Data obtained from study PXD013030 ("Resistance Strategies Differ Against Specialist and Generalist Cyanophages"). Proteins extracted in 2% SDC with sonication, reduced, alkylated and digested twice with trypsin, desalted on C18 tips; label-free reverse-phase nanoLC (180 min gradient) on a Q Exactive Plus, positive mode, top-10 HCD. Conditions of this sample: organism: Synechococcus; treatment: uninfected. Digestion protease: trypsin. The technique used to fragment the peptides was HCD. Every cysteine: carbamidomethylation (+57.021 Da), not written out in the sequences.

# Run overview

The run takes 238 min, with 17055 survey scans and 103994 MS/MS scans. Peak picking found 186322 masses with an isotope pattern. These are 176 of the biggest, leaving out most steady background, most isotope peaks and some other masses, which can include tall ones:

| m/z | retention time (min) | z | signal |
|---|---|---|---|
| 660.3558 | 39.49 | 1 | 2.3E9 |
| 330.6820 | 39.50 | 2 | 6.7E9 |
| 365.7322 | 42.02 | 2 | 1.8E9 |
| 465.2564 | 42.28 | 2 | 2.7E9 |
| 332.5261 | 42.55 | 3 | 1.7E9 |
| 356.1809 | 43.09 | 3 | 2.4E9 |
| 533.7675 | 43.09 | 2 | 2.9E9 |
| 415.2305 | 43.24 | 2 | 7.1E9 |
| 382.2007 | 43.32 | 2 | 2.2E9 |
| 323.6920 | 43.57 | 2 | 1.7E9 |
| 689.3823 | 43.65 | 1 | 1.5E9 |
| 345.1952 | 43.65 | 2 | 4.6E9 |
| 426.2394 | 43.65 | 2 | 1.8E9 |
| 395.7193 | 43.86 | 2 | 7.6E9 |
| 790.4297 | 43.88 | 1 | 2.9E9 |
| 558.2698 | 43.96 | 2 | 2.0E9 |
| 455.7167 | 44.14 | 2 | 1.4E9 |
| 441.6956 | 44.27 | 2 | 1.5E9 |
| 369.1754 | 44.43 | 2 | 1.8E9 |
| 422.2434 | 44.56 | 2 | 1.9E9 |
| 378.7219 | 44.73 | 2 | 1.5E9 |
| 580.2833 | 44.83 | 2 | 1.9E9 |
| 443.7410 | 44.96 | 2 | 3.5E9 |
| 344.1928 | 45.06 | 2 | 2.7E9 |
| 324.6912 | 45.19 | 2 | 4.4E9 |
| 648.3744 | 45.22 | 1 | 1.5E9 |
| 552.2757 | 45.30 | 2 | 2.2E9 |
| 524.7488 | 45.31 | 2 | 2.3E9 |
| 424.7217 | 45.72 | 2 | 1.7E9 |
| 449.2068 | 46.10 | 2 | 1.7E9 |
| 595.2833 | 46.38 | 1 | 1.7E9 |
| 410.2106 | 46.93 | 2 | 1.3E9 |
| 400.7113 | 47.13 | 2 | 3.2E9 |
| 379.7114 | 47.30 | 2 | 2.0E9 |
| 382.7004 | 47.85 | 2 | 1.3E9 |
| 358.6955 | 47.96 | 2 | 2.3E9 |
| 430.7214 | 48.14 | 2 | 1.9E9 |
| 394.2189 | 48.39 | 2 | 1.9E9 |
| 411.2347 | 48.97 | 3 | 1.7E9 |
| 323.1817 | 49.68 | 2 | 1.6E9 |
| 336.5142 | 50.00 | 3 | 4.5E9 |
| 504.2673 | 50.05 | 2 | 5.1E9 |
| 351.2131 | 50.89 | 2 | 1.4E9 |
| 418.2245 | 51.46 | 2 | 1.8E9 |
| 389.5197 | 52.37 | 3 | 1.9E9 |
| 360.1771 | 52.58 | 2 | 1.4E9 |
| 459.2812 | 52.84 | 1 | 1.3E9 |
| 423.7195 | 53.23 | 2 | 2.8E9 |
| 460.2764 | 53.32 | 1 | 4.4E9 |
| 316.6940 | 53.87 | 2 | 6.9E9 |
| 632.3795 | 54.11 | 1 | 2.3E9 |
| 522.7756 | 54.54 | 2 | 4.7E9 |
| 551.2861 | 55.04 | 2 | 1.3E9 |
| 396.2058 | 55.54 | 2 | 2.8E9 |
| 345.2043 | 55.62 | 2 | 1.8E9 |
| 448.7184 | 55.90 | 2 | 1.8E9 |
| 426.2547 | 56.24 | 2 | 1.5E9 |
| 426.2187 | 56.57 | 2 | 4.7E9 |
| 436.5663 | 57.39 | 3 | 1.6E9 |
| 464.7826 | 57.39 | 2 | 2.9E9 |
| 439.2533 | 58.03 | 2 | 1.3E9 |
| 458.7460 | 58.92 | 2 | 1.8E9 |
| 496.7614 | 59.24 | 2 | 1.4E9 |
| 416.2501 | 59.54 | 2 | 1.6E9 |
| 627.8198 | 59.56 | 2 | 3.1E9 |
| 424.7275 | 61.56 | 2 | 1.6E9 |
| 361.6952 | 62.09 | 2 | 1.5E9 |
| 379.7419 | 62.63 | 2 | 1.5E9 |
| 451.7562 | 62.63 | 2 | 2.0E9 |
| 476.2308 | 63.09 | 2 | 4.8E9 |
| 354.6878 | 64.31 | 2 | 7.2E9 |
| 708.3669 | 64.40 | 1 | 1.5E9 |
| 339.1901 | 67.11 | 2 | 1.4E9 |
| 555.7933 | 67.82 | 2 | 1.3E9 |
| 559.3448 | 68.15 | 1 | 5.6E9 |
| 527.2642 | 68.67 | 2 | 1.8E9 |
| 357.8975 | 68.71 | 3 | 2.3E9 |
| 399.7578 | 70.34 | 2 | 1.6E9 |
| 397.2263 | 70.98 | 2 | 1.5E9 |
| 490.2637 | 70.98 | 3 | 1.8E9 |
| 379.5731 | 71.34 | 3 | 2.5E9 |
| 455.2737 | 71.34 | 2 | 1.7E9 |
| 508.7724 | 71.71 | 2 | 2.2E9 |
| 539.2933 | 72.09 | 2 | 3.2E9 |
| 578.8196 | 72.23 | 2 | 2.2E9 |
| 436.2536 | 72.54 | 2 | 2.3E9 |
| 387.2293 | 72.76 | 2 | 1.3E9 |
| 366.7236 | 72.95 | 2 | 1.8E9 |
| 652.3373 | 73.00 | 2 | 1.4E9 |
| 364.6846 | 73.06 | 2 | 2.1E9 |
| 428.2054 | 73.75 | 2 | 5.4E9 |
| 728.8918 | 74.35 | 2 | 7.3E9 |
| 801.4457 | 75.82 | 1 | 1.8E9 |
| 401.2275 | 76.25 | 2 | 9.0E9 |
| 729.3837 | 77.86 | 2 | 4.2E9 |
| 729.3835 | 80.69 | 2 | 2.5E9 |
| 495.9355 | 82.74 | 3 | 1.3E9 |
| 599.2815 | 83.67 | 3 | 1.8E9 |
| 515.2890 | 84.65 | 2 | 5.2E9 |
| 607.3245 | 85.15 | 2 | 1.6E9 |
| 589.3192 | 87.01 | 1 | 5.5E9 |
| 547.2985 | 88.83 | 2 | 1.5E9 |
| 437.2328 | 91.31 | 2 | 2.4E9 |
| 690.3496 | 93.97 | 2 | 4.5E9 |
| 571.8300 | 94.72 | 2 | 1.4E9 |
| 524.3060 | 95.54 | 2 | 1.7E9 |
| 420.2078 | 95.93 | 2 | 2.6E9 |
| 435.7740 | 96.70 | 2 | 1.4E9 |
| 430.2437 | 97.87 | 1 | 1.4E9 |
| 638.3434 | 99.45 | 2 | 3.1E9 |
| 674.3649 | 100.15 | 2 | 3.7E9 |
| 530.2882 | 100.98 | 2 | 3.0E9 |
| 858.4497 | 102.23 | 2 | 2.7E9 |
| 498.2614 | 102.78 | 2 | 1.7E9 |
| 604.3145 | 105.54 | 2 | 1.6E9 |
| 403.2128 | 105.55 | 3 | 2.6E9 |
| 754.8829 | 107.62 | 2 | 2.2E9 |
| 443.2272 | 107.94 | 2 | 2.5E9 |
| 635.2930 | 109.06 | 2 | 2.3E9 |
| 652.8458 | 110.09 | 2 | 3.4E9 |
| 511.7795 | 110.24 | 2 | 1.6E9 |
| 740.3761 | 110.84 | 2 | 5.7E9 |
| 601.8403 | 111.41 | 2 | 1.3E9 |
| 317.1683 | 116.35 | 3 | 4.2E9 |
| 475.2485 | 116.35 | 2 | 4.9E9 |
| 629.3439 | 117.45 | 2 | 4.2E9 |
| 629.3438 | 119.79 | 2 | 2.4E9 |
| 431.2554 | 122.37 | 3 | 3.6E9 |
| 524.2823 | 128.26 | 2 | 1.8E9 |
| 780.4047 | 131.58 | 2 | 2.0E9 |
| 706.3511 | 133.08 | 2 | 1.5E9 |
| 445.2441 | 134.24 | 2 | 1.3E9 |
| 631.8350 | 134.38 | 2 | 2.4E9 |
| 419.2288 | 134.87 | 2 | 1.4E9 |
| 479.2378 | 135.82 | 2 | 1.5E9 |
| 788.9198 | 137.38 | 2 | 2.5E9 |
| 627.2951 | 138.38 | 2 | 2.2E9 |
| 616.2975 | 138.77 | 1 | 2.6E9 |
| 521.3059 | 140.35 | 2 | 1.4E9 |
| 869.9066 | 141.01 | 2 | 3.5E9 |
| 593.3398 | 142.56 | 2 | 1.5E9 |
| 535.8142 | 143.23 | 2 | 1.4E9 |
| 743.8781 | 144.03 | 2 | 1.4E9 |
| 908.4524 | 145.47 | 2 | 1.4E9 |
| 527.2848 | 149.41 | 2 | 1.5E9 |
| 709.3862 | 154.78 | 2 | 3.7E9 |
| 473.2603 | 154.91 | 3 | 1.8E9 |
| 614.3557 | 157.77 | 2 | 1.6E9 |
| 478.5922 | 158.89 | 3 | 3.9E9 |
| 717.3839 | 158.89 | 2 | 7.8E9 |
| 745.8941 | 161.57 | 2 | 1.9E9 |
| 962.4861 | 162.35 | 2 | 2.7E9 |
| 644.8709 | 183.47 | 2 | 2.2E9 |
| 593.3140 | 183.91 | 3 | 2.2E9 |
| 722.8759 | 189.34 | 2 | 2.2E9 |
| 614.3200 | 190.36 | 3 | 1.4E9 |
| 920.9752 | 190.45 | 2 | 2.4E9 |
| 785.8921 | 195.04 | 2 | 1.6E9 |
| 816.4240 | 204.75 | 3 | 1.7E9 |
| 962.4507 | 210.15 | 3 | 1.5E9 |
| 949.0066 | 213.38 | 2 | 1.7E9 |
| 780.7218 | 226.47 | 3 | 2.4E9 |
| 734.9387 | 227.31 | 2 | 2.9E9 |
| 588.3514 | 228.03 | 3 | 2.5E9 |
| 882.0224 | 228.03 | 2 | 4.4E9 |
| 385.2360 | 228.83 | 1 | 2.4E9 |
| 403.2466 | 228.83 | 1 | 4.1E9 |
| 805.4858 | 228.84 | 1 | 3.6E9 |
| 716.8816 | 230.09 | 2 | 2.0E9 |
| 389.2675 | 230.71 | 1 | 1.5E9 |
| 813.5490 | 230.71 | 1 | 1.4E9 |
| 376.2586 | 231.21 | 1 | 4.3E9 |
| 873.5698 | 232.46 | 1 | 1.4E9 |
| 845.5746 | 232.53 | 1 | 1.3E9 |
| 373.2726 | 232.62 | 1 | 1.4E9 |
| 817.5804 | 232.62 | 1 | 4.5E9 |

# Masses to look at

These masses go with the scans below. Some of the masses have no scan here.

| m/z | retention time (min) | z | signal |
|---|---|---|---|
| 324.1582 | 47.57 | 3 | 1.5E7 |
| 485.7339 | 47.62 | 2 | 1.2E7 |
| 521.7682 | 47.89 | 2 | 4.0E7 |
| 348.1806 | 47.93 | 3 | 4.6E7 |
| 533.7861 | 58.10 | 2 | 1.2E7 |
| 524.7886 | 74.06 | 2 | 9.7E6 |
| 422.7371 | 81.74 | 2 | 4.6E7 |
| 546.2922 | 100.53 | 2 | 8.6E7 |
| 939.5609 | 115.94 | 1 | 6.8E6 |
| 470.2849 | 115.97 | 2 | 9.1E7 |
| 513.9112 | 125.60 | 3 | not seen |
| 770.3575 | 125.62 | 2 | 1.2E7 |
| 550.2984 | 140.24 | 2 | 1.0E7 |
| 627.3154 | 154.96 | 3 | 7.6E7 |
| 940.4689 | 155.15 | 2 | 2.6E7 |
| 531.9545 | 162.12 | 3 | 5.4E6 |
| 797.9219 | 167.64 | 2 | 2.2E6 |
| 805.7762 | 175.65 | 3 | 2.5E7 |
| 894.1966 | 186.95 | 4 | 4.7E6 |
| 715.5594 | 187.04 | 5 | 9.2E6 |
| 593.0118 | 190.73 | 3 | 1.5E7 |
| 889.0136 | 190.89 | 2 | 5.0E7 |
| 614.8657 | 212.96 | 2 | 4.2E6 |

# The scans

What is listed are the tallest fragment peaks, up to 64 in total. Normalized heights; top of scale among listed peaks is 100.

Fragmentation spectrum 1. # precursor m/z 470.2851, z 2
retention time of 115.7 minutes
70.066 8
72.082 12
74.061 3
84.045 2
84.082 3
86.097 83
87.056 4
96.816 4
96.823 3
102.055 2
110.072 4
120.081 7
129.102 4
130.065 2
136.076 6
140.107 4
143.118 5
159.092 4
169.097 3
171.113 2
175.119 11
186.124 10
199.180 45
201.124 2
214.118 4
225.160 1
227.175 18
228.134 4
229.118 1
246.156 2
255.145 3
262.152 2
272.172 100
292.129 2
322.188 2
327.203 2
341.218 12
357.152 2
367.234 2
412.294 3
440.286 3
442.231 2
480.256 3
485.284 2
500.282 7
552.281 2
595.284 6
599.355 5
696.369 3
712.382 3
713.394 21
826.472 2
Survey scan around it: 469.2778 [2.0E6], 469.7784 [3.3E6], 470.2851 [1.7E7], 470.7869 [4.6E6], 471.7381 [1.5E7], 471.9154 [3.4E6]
Best match: LLNVIDPR
How sure: 99%
Not ruled out: none
Peak identities: imm. P = 70.066; imm. V = 72.082; imm. L/I = 86.097; imm. N = 87.056; y1 = 175.119; int(NV-CO) = 186.124; a2 = 199.180; int(ID-CO) = 201.124; int(NV) = 214.118; b2 = 227.175; int(LN) = 228.134; int(ID) = 229.118; y2-NH3 = 255.145; y2 = 272.172; int(LNV) = 327.203; b3 = 341.218; a4 = 412.294; b4 = 440.286; int(NVID) = 442.231; y4 = 500.282; y5 = 599.355; y6-NH3 = 696.369; y6 = 713.394; y7 = 826.472

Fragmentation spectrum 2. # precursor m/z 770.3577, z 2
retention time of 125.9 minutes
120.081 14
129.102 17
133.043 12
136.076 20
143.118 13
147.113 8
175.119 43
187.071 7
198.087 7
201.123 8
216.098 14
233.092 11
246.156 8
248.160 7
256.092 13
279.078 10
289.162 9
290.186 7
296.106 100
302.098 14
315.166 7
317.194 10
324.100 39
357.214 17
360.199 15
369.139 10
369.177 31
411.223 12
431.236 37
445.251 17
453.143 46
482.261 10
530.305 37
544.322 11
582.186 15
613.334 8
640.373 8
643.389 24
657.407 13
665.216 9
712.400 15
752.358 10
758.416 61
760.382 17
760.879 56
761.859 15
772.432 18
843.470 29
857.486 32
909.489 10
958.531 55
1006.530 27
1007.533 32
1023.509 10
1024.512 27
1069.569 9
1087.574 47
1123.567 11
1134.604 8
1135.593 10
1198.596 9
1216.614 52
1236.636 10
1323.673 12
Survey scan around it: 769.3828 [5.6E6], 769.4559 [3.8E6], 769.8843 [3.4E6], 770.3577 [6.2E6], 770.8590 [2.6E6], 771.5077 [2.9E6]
Best match: CYEETVDIVAANR
How sure: 99%
Not ruled out: none
Peak identities: a1 = 133.043; imm. Y = 136.076; y1 = 175.119; int(TV) = 201.123; y2 = 289.162; a2 = 296.106; b2 = 324.100; y3 = 360.199; y4 = 431.236; b3 = 453.143; y5 = 530.305; b4 = 582.186; y6 = 643.389; y7 = 758.416; y8 = 857.486; y9 = 958.531; y10-H2O = 1069.569; y10 = 1087.574; y11-H2O = 1198.596; y11 = 1216.614

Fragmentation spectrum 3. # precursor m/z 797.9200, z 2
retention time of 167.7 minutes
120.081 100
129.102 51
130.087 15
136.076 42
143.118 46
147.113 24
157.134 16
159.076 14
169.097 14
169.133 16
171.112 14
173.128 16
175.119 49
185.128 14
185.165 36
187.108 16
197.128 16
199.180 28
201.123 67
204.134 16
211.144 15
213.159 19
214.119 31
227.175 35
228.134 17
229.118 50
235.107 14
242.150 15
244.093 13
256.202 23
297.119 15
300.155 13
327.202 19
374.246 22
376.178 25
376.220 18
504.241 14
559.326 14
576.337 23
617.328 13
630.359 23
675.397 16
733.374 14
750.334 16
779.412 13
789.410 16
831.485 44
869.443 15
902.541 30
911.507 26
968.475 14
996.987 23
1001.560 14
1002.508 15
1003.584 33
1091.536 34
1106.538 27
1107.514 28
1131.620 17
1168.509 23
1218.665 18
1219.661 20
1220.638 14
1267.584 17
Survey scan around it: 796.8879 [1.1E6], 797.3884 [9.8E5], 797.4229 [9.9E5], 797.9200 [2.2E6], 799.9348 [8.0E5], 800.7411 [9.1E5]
Best match: DIFSQ[+0.9840]TAGVVTVTQK
How sure: 95%
Not ruled out: none
Peak identities: imm. F = 120.081; y1-H2O = 129.102; y1-NH3 = 130.087; y1 = 147.113; a2 = 201.123; int(AGV) = 228.134; b2 = 229.118; int(AGVV) = 327.202; y3 = 376.220; y5 = 576.337; y6 = 675.397; p-NH3++ = 789.410; y8 = 831.485; y9 = 902.541; y10 = 1003.584; y12 = 1219.661

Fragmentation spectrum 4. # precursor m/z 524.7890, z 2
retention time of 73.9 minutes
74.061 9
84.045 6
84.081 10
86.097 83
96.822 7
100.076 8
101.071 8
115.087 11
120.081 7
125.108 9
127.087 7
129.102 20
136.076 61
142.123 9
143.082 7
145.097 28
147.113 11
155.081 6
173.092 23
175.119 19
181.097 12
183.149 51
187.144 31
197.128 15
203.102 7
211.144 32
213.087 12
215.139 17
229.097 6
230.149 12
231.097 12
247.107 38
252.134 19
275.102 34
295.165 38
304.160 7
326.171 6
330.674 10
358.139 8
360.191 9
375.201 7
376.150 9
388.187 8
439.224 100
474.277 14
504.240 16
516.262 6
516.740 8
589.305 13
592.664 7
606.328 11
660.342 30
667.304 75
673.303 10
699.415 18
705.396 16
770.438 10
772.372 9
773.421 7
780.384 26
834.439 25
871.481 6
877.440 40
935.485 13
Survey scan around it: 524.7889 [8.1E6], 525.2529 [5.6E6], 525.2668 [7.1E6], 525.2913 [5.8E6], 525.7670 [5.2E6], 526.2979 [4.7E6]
Best match: LTEVM[+15.9949]QALK
How sure: 99%
Not ruled out: none
Peak identities: imm. T = 74.061; imm. E-H2O = 84.045; imm. K-NH3 = 84.081; imm. L/I = 86.097; imm. Q = 101.071; y1-H2O = 129.102; y1 = 147.113; a2 = 187.144; b2-H2O = 197.128; b2 = 215.139; y4++ = 230.149; b3-H2O = 326.171; int(EVM[+15.9949]) = 376.150; y5-NH3 = 589.305; y5 = 606.328; y6 = 705.396; y7-CH4SO = 770.438; y7 = 834.439; y8 = 935.485
Probably mixed in: ATPLYEAER, 2+, precursor 525.27. Ions: b2 = 173.092; y1 = 175.119; y2 = 304.160; y3 = 375.201; y4 = 504.240; y5 = 667.304; y6 = 780.384; y7 = 877.440

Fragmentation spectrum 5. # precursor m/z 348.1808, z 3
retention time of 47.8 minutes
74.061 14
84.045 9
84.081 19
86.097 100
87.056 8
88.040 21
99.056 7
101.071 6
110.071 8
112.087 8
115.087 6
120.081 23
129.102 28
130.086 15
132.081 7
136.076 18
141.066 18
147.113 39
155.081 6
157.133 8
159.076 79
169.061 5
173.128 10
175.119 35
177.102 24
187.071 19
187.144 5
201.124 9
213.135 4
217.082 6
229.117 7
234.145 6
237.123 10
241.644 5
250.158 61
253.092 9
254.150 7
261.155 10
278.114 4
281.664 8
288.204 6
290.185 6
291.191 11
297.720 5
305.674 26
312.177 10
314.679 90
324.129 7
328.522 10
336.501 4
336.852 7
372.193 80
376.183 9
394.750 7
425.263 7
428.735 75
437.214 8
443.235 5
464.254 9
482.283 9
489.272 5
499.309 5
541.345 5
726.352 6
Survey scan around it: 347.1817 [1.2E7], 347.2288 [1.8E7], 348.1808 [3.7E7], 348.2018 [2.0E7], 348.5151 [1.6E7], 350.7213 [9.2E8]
Best match: DAIDEPARR
How sure: 99%
Not ruled out: none
Peak identities: imm. E-H2O = 84.045; imm. L/I = 86.097; a1 = 88.040; imm. R-NH3 = 112.087; a2 = 159.076; b2-H2O = 169.061; y1 = 175.119; b2 = 187.071; int(ID-CO) = 201.124; int(ID) = 229.117; y4-NH3++ = 241.644; y4++ = 250.158; y5-H2O++ = 305.674; y5++ = 314.679; y6++ = 372.193; y7++ = 428.735; y8++ = 464.254; y4-NH3 = 482.283; y4 = 499.309; y6-NH3 = 726.352

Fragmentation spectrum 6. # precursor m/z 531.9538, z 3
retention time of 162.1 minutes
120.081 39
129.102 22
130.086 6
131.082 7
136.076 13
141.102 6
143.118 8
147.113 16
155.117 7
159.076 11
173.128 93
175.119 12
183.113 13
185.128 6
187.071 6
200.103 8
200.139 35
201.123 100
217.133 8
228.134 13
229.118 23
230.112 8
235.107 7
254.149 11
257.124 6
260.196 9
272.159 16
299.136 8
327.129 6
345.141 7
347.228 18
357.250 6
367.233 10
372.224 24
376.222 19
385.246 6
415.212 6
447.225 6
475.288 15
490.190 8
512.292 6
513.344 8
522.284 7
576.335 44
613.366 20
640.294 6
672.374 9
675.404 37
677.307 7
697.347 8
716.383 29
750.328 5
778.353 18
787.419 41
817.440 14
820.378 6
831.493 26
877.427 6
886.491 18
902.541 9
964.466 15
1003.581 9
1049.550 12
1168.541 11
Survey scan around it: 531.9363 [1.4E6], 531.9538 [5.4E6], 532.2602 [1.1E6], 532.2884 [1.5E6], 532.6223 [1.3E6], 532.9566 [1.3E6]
Compared with scan 3, the neutral mass is about 0.99 Da lighter. The peaks in common include scan 3's b2, y1, y3, y5, y6, y8 and y10.
Best match: DIFSQTAGVVTVTQK
How sure: 99%
Not ruled out: none
Peak identities: imm. F = 120.081; y1-H2O = 129.102; y1-NH3 = 130.086; y1 = 147.113; a2 = 201.123; b2 = 229.118; int(TAG) = 230.112; y3 = 376.222; y4 = 475.288; y5 = 576.335; y6 = 675.404; b8 = 820.378; y8 = 831.493; y10 = 1003.581
Probably mixed in: NLAQGFSVTFDHMK, 3+, precursor 532.26. Ions: b2 = 228.134; y3 = 415.212; y5 = 677.307; y6 = 778.353; y7 = 877.427; y10 = 1168.541

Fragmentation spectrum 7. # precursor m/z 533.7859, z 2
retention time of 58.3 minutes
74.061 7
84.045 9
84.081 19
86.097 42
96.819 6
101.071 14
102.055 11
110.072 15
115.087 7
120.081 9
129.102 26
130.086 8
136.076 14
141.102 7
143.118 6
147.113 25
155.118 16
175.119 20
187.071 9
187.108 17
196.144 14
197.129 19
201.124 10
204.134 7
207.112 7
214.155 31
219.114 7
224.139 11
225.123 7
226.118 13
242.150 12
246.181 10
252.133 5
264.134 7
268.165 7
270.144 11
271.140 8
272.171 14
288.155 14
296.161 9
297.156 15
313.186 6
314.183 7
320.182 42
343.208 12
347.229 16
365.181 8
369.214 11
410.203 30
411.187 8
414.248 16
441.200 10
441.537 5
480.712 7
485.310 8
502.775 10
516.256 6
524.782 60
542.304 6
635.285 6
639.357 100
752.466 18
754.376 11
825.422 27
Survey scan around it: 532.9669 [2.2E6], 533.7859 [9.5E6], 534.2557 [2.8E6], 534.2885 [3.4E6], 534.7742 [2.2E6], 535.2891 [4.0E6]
Best match: QLADPQAAPR
How sure: 99%
Not ruled out: none
Peak identities: imm. Q-NH3 = 84.045; imm. L/I = 86.097; a1 = 101.071; y1 = 175.119; int(AD) = 187.071; a2 = 214.155; b2-H2O = 224.139; b2-NH3 = 225.123; int(PQ) = 226.118; b2 = 242.150; int(QAA) = 271.140; y2 = 272.171; b3-NH3 = 296.161; int(PQA) = 297.156; b3 = 313.186; y6++ = 320.182; y3 = 343.208; b4-H2O = 410.203; b4-NH3 = 411.187; y4 = 414.248; p-H2O++ = 524.782; y5 = 542.304; y6 = 639.357; y7 = 754.376; y8 = 825.422

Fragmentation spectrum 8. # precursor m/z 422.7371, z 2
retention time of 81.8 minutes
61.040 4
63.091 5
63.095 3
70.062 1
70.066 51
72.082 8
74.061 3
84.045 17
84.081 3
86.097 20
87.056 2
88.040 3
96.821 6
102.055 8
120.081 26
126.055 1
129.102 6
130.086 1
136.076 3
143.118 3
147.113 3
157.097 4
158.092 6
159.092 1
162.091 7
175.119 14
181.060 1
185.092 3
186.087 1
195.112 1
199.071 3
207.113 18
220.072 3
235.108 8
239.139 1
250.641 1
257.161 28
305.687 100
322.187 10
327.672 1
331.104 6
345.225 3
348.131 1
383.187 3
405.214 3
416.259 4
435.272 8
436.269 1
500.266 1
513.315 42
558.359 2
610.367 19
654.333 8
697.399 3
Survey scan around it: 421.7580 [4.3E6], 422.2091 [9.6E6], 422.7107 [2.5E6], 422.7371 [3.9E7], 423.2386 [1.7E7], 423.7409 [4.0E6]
Best match: FSPPAAVR
How sure: 99%
Not ruled out: none
Peak identities: imm. P = 70.066; imm. V = 72.082; imm. F = 120.081; int(SP-CO) = 157.097; y1-NH3 = 158.092; y1 = 175.119; int(SP) = 185.092; int(PP) = 195.112; a2 = 207.113; b2 = 235.108; y5++ = 257.161; y6++ = 305.687; y3 = 345.225; y4 = 416.259; y5 = 513.315; y6 = 610.367; y7 = 697.399

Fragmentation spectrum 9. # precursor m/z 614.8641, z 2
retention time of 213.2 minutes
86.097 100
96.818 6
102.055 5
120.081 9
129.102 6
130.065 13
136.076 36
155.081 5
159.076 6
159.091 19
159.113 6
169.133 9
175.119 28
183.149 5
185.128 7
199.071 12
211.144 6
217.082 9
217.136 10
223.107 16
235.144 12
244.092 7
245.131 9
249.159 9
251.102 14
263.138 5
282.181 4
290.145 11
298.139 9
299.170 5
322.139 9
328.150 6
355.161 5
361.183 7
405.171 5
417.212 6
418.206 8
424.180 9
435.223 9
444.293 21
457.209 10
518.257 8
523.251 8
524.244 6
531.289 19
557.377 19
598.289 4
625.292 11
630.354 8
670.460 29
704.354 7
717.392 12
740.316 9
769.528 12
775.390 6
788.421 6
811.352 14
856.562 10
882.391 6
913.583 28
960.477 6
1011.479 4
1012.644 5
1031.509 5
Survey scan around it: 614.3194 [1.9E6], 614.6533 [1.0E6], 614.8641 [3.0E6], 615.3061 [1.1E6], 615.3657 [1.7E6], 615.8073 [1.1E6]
Best match: ESVGSVLLGVLR
How sure: 99%
Not ruled out: none
Peak identities: imm. L/I = 86.097; a1 = 102.055; y1 = 175.119; b2-H2O = 199.071; b2 = 217.082; b3-H2O = 298.139; b4-H2O = 355.161; y4 = 444.293; y5 = 557.377; y6 = 670.460; y7 = 769.528; y8 = 856.562; y9 = 913.583; y10 = 1012.644

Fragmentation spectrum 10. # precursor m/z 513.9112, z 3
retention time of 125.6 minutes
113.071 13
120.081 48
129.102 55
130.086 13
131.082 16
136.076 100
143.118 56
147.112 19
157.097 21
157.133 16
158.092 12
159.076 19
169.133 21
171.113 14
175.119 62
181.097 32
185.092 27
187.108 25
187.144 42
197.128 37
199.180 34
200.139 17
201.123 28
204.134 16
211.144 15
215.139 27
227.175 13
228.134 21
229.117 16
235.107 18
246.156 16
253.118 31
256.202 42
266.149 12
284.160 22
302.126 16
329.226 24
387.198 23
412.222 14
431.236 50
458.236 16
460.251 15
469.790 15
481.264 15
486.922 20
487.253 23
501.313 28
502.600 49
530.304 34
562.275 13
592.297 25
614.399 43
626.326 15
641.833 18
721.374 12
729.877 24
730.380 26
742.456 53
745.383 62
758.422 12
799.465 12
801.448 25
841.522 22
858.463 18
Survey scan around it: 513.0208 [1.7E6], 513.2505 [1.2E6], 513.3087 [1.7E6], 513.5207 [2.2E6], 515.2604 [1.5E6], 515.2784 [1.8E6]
The same neutral mass as scan 2, at another charge and at about the same time. Shared peaks include scan 2's y1, y4, y5 and y7.
Best match: CYEETVDIVAANR
How sure: 90%
Not ruled out: none
Peak identities: imm. Y = 136.076; y1-NH3 = 158.092; y1 = 175.119; y4 = 431.236; y5 = 530.304; y7 = 758.422

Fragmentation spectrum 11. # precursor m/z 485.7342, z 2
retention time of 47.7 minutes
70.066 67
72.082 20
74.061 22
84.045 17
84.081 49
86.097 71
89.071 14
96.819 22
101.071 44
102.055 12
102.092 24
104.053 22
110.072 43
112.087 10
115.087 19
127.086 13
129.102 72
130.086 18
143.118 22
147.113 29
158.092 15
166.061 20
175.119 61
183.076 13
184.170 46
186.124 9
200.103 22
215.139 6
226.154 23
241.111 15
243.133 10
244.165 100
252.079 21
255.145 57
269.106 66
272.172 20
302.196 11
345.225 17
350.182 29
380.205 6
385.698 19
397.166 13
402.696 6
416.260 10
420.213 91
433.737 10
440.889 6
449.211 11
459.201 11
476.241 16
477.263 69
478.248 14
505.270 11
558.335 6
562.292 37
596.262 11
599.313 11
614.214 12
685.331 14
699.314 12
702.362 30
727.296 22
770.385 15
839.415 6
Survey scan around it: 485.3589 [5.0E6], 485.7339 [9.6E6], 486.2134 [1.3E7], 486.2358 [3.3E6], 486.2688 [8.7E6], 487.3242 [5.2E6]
Best match: MHQCGLPK
How sure: 99%
Not ruled out: none
Peak identities: imm. P = 70.066; imm. Q-NH3 = 84.045; imm. K-NH3 = 84.081; imm. L/I = 86.097; imm. Q = 101.071; imm. M = 104.053; imm. H = 110.072; y1-H2O = 129.102; y1-NH3 = 130.086; y1 = 147.113; y2-H2O = 226.154; a2 = 241.111; y2 = 244.165; b2 = 269.106; b3 = 397.166; y7++ = 420.213; int(QCGL) = 459.201; b5 = 614.214; y6-NH3 = 685.331; y6 = 702.362; b6 = 727.296; y7 = 839.415

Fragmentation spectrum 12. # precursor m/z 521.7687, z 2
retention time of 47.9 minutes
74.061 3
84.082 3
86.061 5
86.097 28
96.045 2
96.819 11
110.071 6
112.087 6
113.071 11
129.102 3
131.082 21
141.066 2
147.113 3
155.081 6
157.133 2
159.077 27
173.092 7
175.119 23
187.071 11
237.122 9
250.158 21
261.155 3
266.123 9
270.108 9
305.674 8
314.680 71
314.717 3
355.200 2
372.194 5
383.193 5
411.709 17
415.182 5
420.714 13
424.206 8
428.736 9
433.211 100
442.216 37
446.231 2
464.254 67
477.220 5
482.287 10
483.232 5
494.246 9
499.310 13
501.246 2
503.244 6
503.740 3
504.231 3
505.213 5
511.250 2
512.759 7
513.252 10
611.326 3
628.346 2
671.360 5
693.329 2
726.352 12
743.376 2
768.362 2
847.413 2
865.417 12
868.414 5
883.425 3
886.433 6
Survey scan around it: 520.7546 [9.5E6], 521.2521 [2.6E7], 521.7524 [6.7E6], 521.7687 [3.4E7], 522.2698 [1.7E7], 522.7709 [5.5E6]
The same neutral mass as scan 5, at another charge and at about the same time. Recurring here: that scan's b2, y1, y4, y4++, y5++, y6++, y7++ and y8++.
Best match: DAIDEPARR
How sure: 99%
Not ruled out: none
Peak identities: imm. L/I = 86.097; imm. R-NH3 = 112.087; a2 = 159.077; y1 = 175.119; b2 = 187.071; y4++ = 250.158; y5-H2O++ = 305.674; y5++ = 314.680; y6++ = 372.194; b4 = 415.182; y7++ = 428.736; y8++ = 464.254; y4-NH3 = 482.287; y4 = 499.310; p-H2O++ = 512.759; p-NH3++ = 513.252; y5-NH3 = 611.326; y5 = 628.346; y6-NH3 = 726.352; y6 = 743.376; b8 = 868.414

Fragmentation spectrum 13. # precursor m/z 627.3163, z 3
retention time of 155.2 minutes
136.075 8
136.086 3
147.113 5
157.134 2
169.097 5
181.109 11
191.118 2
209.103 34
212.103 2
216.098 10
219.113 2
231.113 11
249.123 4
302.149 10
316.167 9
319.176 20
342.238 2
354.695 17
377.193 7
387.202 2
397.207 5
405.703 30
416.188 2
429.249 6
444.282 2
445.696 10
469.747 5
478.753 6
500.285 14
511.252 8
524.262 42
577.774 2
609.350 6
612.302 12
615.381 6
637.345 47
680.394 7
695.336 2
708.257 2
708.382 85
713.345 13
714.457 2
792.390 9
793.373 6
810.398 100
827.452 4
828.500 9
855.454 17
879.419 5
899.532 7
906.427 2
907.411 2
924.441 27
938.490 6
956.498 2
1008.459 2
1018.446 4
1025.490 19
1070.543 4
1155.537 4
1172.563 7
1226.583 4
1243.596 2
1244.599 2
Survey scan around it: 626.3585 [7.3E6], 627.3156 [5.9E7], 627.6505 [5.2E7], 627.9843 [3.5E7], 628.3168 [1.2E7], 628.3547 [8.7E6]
Best match: HAPAFLAFTNPTTNSYK
How sure: 99%
Not ruled out: none
Peak identities: imm. Y = 136.075; y1 = 147.113; int(AP) = 169.097; a2 = 181.109; int(AF-CO) = 191.118; b2 = 209.103; int(NP) = 212.103; int(TN) = 216.098; int(AF) = 219.113; int(FT-H2O) = 231.113; int(FT) = 249.123; int(PAF) = 316.167; b6++ = 319.176; b7++ = 354.695; b4 = 377.193; int(APAF) = 387.202; y3 = 397.207; y7++ = 405.703; int(PAFL) = 429.249; b9-H2O++ = 469.747; b9++ = 478.753; int(PAFLA) = 500.285; y4 = 511.252; b5 = 524.262; y10-H2O++ = 577.774; a6 = 609.350; y5 = 612.302; b6 = 637.345; y6-H2O = 695.336; b7 = 708.382; y6 = 713.345; y7-H2O = 792.390; y7-NH3 = 793.373; y7 = 810.398; a8 = 827.452; b8 = 855.454; y8-H2O = 906.427; y8-NH3 = 907.411; y8 = 924.441; b9-H2O = 938.490; b9 = 956.498; y9-NH3 = 1008.459; y9 = 1025.490; b10 = 1070.543; y10-NH3 = 1155.537; y10 = 1172.563; y11 = 1243.596; y11 isotope = 1244.599

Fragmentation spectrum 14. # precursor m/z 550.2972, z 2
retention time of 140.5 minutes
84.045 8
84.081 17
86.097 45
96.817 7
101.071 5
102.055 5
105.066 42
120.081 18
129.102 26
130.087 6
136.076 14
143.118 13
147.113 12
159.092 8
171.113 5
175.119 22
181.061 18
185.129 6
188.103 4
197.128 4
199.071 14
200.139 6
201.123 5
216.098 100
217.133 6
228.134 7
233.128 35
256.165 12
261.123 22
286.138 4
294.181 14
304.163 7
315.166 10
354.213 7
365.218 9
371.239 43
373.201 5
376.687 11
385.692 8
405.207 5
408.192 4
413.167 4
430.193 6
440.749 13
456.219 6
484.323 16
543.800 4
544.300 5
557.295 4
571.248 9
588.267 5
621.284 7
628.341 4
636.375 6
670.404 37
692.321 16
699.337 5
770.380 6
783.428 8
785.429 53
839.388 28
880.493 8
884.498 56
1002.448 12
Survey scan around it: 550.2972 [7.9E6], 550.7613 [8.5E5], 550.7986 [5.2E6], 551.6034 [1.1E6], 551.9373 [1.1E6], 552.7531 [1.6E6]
Best match: SQVDWIPVR
How sure: 99%
Not ruled out: none
Peak identities: imm. Q-NH3 = 84.045; imm. L/I = 86.097; imm. Q = 101.071; imm. W = 159.092; y1 = 175.119; a2 = 188.103; int(PV) = 197.128; b2-NH3 = 199.071; int(QV-CO) = 200.139; b2 = 216.098; int(QV) = 228.134; b3 = 315.166; y3-NH3 = 354.213; y3 = 371.239; b4-NH3 = 413.167; b4 = 430.193; y4 = 484.323; y5 = 670.404; y6 = 785.429; y7 = 884.498

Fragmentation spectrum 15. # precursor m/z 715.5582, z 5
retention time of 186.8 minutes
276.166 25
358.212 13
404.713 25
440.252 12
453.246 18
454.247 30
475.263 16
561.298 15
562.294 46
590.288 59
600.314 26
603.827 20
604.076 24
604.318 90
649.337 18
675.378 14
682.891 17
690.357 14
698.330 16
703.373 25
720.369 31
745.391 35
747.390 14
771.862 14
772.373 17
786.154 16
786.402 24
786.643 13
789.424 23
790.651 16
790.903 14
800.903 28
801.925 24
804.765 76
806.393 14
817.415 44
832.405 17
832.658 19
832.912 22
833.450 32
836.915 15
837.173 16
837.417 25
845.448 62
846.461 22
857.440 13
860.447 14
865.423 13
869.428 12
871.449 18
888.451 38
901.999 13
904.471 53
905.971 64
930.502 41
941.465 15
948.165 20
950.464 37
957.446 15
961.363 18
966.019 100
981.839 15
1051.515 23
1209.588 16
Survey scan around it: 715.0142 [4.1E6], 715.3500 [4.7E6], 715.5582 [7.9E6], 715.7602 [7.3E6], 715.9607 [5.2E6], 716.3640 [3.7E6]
Best match: VEGETNTDDLSPATHATTRPDIPLHALAMLETR via the M+1 peak
How sure: 75%
Not ruled out: none
Peak identities: y2 = 276.166; y5 = 649.337; y12++ = 682.891; y6 = 720.369; y22+++ = 804.765; y7 = 833.450; y26+++ = 948.165; b9 = 961.363; y27+++ = 981.839

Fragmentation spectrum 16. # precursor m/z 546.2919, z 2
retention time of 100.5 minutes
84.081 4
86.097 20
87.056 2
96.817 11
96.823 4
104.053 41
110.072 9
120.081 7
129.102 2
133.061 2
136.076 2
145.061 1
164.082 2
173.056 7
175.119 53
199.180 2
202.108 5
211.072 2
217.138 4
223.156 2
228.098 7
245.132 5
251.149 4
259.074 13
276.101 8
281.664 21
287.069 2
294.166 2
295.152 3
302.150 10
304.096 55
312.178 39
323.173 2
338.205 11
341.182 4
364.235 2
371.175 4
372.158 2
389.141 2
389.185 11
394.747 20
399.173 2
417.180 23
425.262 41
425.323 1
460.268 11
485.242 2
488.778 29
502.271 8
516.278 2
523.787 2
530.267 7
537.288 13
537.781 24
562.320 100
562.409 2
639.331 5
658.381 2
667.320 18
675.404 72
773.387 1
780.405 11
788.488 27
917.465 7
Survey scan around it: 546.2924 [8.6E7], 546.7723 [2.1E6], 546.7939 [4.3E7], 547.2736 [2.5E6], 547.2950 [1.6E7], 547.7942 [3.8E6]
Best match: none found

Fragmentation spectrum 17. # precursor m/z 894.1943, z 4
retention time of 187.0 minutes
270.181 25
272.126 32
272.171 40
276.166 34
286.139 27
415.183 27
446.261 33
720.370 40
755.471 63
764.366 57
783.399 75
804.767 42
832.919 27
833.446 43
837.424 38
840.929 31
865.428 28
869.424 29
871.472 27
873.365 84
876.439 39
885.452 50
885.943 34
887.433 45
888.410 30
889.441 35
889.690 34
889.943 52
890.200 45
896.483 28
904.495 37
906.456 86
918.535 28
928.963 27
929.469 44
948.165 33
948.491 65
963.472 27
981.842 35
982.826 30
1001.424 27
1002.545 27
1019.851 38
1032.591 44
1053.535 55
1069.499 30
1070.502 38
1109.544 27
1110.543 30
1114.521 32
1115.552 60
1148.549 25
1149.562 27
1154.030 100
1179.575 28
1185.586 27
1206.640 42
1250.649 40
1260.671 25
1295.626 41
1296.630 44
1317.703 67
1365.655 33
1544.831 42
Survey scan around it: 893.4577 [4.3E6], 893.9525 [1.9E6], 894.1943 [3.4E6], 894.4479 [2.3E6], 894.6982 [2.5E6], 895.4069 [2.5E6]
Best match: VEGETN[+0.9840]TDDLSPATHATTRPDIPLHALAMLETR
How sure: 35%
Not ruled out: none
Peak identities: y2 = 276.166; b3 = 286.139; b4 = 415.183; y6 = 720.370; y22+++ = 804.767; y7 = 833.446; y32++++ = 869.424; y24+++ = 871.472; p-H2O++++ = 889.690; p-NH3++++ = 889.943; p-NH3++++ isotope = 890.200; y8 = 904.495; y26+++ = 948.165; y27+++ = 981.842; y22++ = 1206.640

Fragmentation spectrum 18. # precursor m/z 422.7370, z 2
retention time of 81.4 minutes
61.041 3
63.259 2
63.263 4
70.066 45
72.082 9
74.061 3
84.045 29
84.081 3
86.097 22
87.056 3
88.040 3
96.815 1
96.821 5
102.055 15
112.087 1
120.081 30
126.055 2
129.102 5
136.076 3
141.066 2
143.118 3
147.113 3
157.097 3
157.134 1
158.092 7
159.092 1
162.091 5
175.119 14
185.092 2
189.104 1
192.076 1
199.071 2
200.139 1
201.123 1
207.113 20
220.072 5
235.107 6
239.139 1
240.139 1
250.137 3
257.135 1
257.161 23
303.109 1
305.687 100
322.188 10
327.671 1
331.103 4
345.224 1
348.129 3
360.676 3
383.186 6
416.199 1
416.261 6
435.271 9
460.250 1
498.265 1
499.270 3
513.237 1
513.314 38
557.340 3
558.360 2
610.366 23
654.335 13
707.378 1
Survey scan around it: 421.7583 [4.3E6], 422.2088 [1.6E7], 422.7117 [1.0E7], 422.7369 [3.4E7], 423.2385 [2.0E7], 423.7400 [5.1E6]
The same precursor as scan 8 and at about the same time. Shared peaks include that scan's b2, y1, y3, y4, y5, y5++, y6 and y6++.
Best match: FSPPAAVR
How sure: 98%
Not ruled out: none
Peak identities: imm. P = 70.066; imm. V = 72.082; imm. R-NH3 = 112.087; imm. F = 120.081; int(SP-CO) = 157.097; y1-NH3 = 158.092; y1 = 175.119; int(SP) = 185.092; a2 = 207.113; b2 = 235.107; y5++ = 257.161; y6++ = 305.687; y3 = 345.224; y4 = 416.261; y5 = 513.314; y6 = 610.366

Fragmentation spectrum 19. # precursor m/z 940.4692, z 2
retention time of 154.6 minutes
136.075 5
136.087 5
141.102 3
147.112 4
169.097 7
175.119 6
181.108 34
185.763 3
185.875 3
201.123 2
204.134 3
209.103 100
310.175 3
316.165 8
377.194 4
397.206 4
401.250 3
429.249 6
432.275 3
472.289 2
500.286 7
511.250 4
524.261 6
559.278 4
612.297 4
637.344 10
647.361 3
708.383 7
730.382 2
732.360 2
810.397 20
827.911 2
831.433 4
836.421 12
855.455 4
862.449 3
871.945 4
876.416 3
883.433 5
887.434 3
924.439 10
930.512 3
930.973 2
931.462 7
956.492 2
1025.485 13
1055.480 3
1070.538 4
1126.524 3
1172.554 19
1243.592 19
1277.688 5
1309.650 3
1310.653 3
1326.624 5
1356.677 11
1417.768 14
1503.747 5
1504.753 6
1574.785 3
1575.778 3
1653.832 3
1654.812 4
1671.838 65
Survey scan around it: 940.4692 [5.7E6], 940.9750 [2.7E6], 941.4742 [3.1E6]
The same neutral mass as scan 13, in a different charge state. Shared peaks include that scan's y3, y4, y5, y7, y8, y9, y10 and y11.
Best match: HAPAFLAFTNPTTNSYK
How sure: 99%
Not ruled out: none
Peak identities: imm. Y = 136.075; int(AP-CO) = 141.102; y1 = 147.112; int(AP) = 169.097; a2 = 181.108; b2 = 209.103; y2 = 310.175; int(PAF) = 316.165; b4 = 377.194; y3 = 397.206; int(PAFL) = 429.249; int(PAFLA) = 500.286; y4 = 511.250; b5 = 524.261; y5 = 612.297; b6 = 637.344; b7 = 708.383; y7 = 810.397; y15-NH3++ = 827.911; y15++ = 836.421; b8 = 855.455; y16++ = 871.945; y8 = 924.439; p-H2O++ = 931.462; b9 = 956.492; y9 = 1025.485; b10 = 1070.538; y10 = 1172.554; y11 = 1243.592; y12 = 1356.677; y13 = 1503.747; y13 isotope = 1504.753; y14 = 1574.785; y14 isotope = 1575.778; y15-H2O = 1653.832; y15-NH3 = 1654.812; y15 = 1671.838

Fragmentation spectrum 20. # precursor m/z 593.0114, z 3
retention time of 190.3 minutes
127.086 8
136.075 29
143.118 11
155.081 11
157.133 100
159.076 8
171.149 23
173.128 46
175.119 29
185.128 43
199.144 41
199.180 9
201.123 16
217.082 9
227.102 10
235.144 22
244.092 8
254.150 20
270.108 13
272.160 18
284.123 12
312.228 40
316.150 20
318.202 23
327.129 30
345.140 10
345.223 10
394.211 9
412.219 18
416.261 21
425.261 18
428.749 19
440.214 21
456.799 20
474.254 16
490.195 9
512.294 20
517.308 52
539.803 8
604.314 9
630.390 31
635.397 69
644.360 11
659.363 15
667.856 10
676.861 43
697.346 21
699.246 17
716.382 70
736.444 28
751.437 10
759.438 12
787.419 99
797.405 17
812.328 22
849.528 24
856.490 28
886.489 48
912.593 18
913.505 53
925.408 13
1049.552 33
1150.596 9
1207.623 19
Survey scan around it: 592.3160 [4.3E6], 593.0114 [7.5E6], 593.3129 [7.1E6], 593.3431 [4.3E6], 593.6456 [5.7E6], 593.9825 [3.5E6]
Best match: VVLLPGDGIGPEITAVAR
How sure: 99%
Not ruled out: none
Peak identities: a2 = 171.149; y1 = 175.119; b2 = 199.144; int(PGD) = 270.108; int(GPE) = 284.123; b3 = 312.228; int(PGDG) = 327.129; y3 = 345.223; y4 = 416.261; y8++ = 428.749; int(PGDGI) = 440.214; y5 = 517.308; y6 = 630.390; y14-H2O++ = 667.856; y14++ = 676.861; b8 = 751.437; y7 = 759.438; y8 = 856.490; y9 = 913.505
Probably mixed in: ALSIDAGTYVAGFSHLR, 3+, precursor 593.31. Ions: b2 = 185.128; b3 = 272.160; y3 = 425.261; y4 = 512.294; y5 = 659.363; y6 = 716.382; y7 = 787.419; y8 = 886.489; y9 = 1049.552; y10 = 1150.596; y11 = 1207.623

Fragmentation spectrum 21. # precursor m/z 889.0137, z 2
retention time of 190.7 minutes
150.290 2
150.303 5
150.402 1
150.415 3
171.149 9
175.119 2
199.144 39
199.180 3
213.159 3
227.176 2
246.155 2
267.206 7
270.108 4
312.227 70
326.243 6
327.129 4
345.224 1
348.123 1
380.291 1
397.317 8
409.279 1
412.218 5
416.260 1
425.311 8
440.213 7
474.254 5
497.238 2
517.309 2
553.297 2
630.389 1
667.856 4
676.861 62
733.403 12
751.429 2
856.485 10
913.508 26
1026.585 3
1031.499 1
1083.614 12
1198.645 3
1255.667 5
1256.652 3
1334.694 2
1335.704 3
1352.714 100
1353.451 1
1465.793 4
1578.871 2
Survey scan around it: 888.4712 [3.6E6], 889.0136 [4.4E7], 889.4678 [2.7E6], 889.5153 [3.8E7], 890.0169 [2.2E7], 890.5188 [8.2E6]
Same neutral mass as scan 20, in a different charge state and at about the same time. The peaks in common include scan 20's y1, y3, y4, y5, y6, y8, y9 and y14++.
Best match: VVLLPGDGIGPEITAVAR
How sure: 99%
Not ruled out: none
Peak identities: a2 = 171.149; y1 = 175.119; b2 = 199.144; int(LL-CO) = 199.180; int(VL) = 213.159; int(LL) = 227.176; y2 = 246.155; int(PGD) = 270.108; b3 = 312.227; int(VLL) = 326.243; int(PGDG) = 327.129; y3 = 345.224; a4 = 397.317; y4 = 416.260; b4 = 425.311; int(PGDGI) = 440.213; int(PGDGIG) = 497.238; y5 = 517.309; y6 = 630.389; y14-H2O++ = 667.856; y14++ = 676.861; y15++ = 733.403; b8 = 751.429; y8 = 856.485; y9 = 913.508; y10 = 1026.585; y11 = 1083.614; y12 = 1198.645; y13 = 1255.667; y14-H2O = 1334.694; y14-H2O isotope = 1335.704; y14 = 1352.714; y15 = 1465.793; y16 = 1578.871

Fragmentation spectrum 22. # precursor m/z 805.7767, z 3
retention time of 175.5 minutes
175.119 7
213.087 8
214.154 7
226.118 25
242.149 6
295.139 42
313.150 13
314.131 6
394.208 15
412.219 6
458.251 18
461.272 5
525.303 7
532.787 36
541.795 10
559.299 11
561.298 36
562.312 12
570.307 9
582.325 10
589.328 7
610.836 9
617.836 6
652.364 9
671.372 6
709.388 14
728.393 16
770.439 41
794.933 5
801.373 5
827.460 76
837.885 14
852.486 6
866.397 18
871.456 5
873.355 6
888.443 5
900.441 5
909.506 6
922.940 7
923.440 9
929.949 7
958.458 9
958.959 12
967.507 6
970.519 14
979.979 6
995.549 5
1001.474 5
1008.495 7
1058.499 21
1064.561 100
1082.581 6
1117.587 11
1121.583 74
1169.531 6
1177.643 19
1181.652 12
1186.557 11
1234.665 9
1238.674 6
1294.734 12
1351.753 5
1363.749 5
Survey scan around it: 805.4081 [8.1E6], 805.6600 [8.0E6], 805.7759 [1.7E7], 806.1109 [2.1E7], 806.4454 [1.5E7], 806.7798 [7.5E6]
Best match: not identified

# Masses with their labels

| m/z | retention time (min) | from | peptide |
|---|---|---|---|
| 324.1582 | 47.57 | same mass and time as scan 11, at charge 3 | MHQCGLPK |
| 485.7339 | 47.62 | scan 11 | MHQCGLPK |
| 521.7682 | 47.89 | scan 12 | DAIDEPARR |
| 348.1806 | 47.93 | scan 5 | DAIDEPARR |
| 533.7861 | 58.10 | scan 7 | QLADPQAAPR |
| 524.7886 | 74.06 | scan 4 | LTEVM[+15.9949]QALK |
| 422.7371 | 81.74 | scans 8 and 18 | FSPPAAVR |
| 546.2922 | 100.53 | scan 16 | unlabelled |
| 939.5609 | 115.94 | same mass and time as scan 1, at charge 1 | LLNVIDPR |
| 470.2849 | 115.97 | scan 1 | LLNVIDPR |
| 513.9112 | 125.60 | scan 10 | CYEETVDIVAANR |
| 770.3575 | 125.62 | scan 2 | CYEETVDIVAANR |
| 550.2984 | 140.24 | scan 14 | SQVDWIPVR |
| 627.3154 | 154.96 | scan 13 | HAPAFLAFTNPTTNSYK |
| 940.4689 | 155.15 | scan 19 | HAPAFLAFTNPTTNSYK |
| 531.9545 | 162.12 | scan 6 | DIFSQTAGVVTVTQK |
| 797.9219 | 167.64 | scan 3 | DIFSQ[+0.9840]TAGVVTVTQK |
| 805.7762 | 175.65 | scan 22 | unlabelled |
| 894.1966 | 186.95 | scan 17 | VEGETN[+0.9840]TDDLSPATHATTRPDIPLHALAMLETR (only a guess) |
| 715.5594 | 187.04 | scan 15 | VEGETNTDDLSPATHATTRPDIPLHALAMLETR via the M+1 peak (uncertain) |
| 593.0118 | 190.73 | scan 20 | VVLLPGDGIGPEITAVAR |
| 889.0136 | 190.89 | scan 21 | VVLLPGDGIGPEITAVAR |
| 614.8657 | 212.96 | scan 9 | ESVGSVLLGVLR |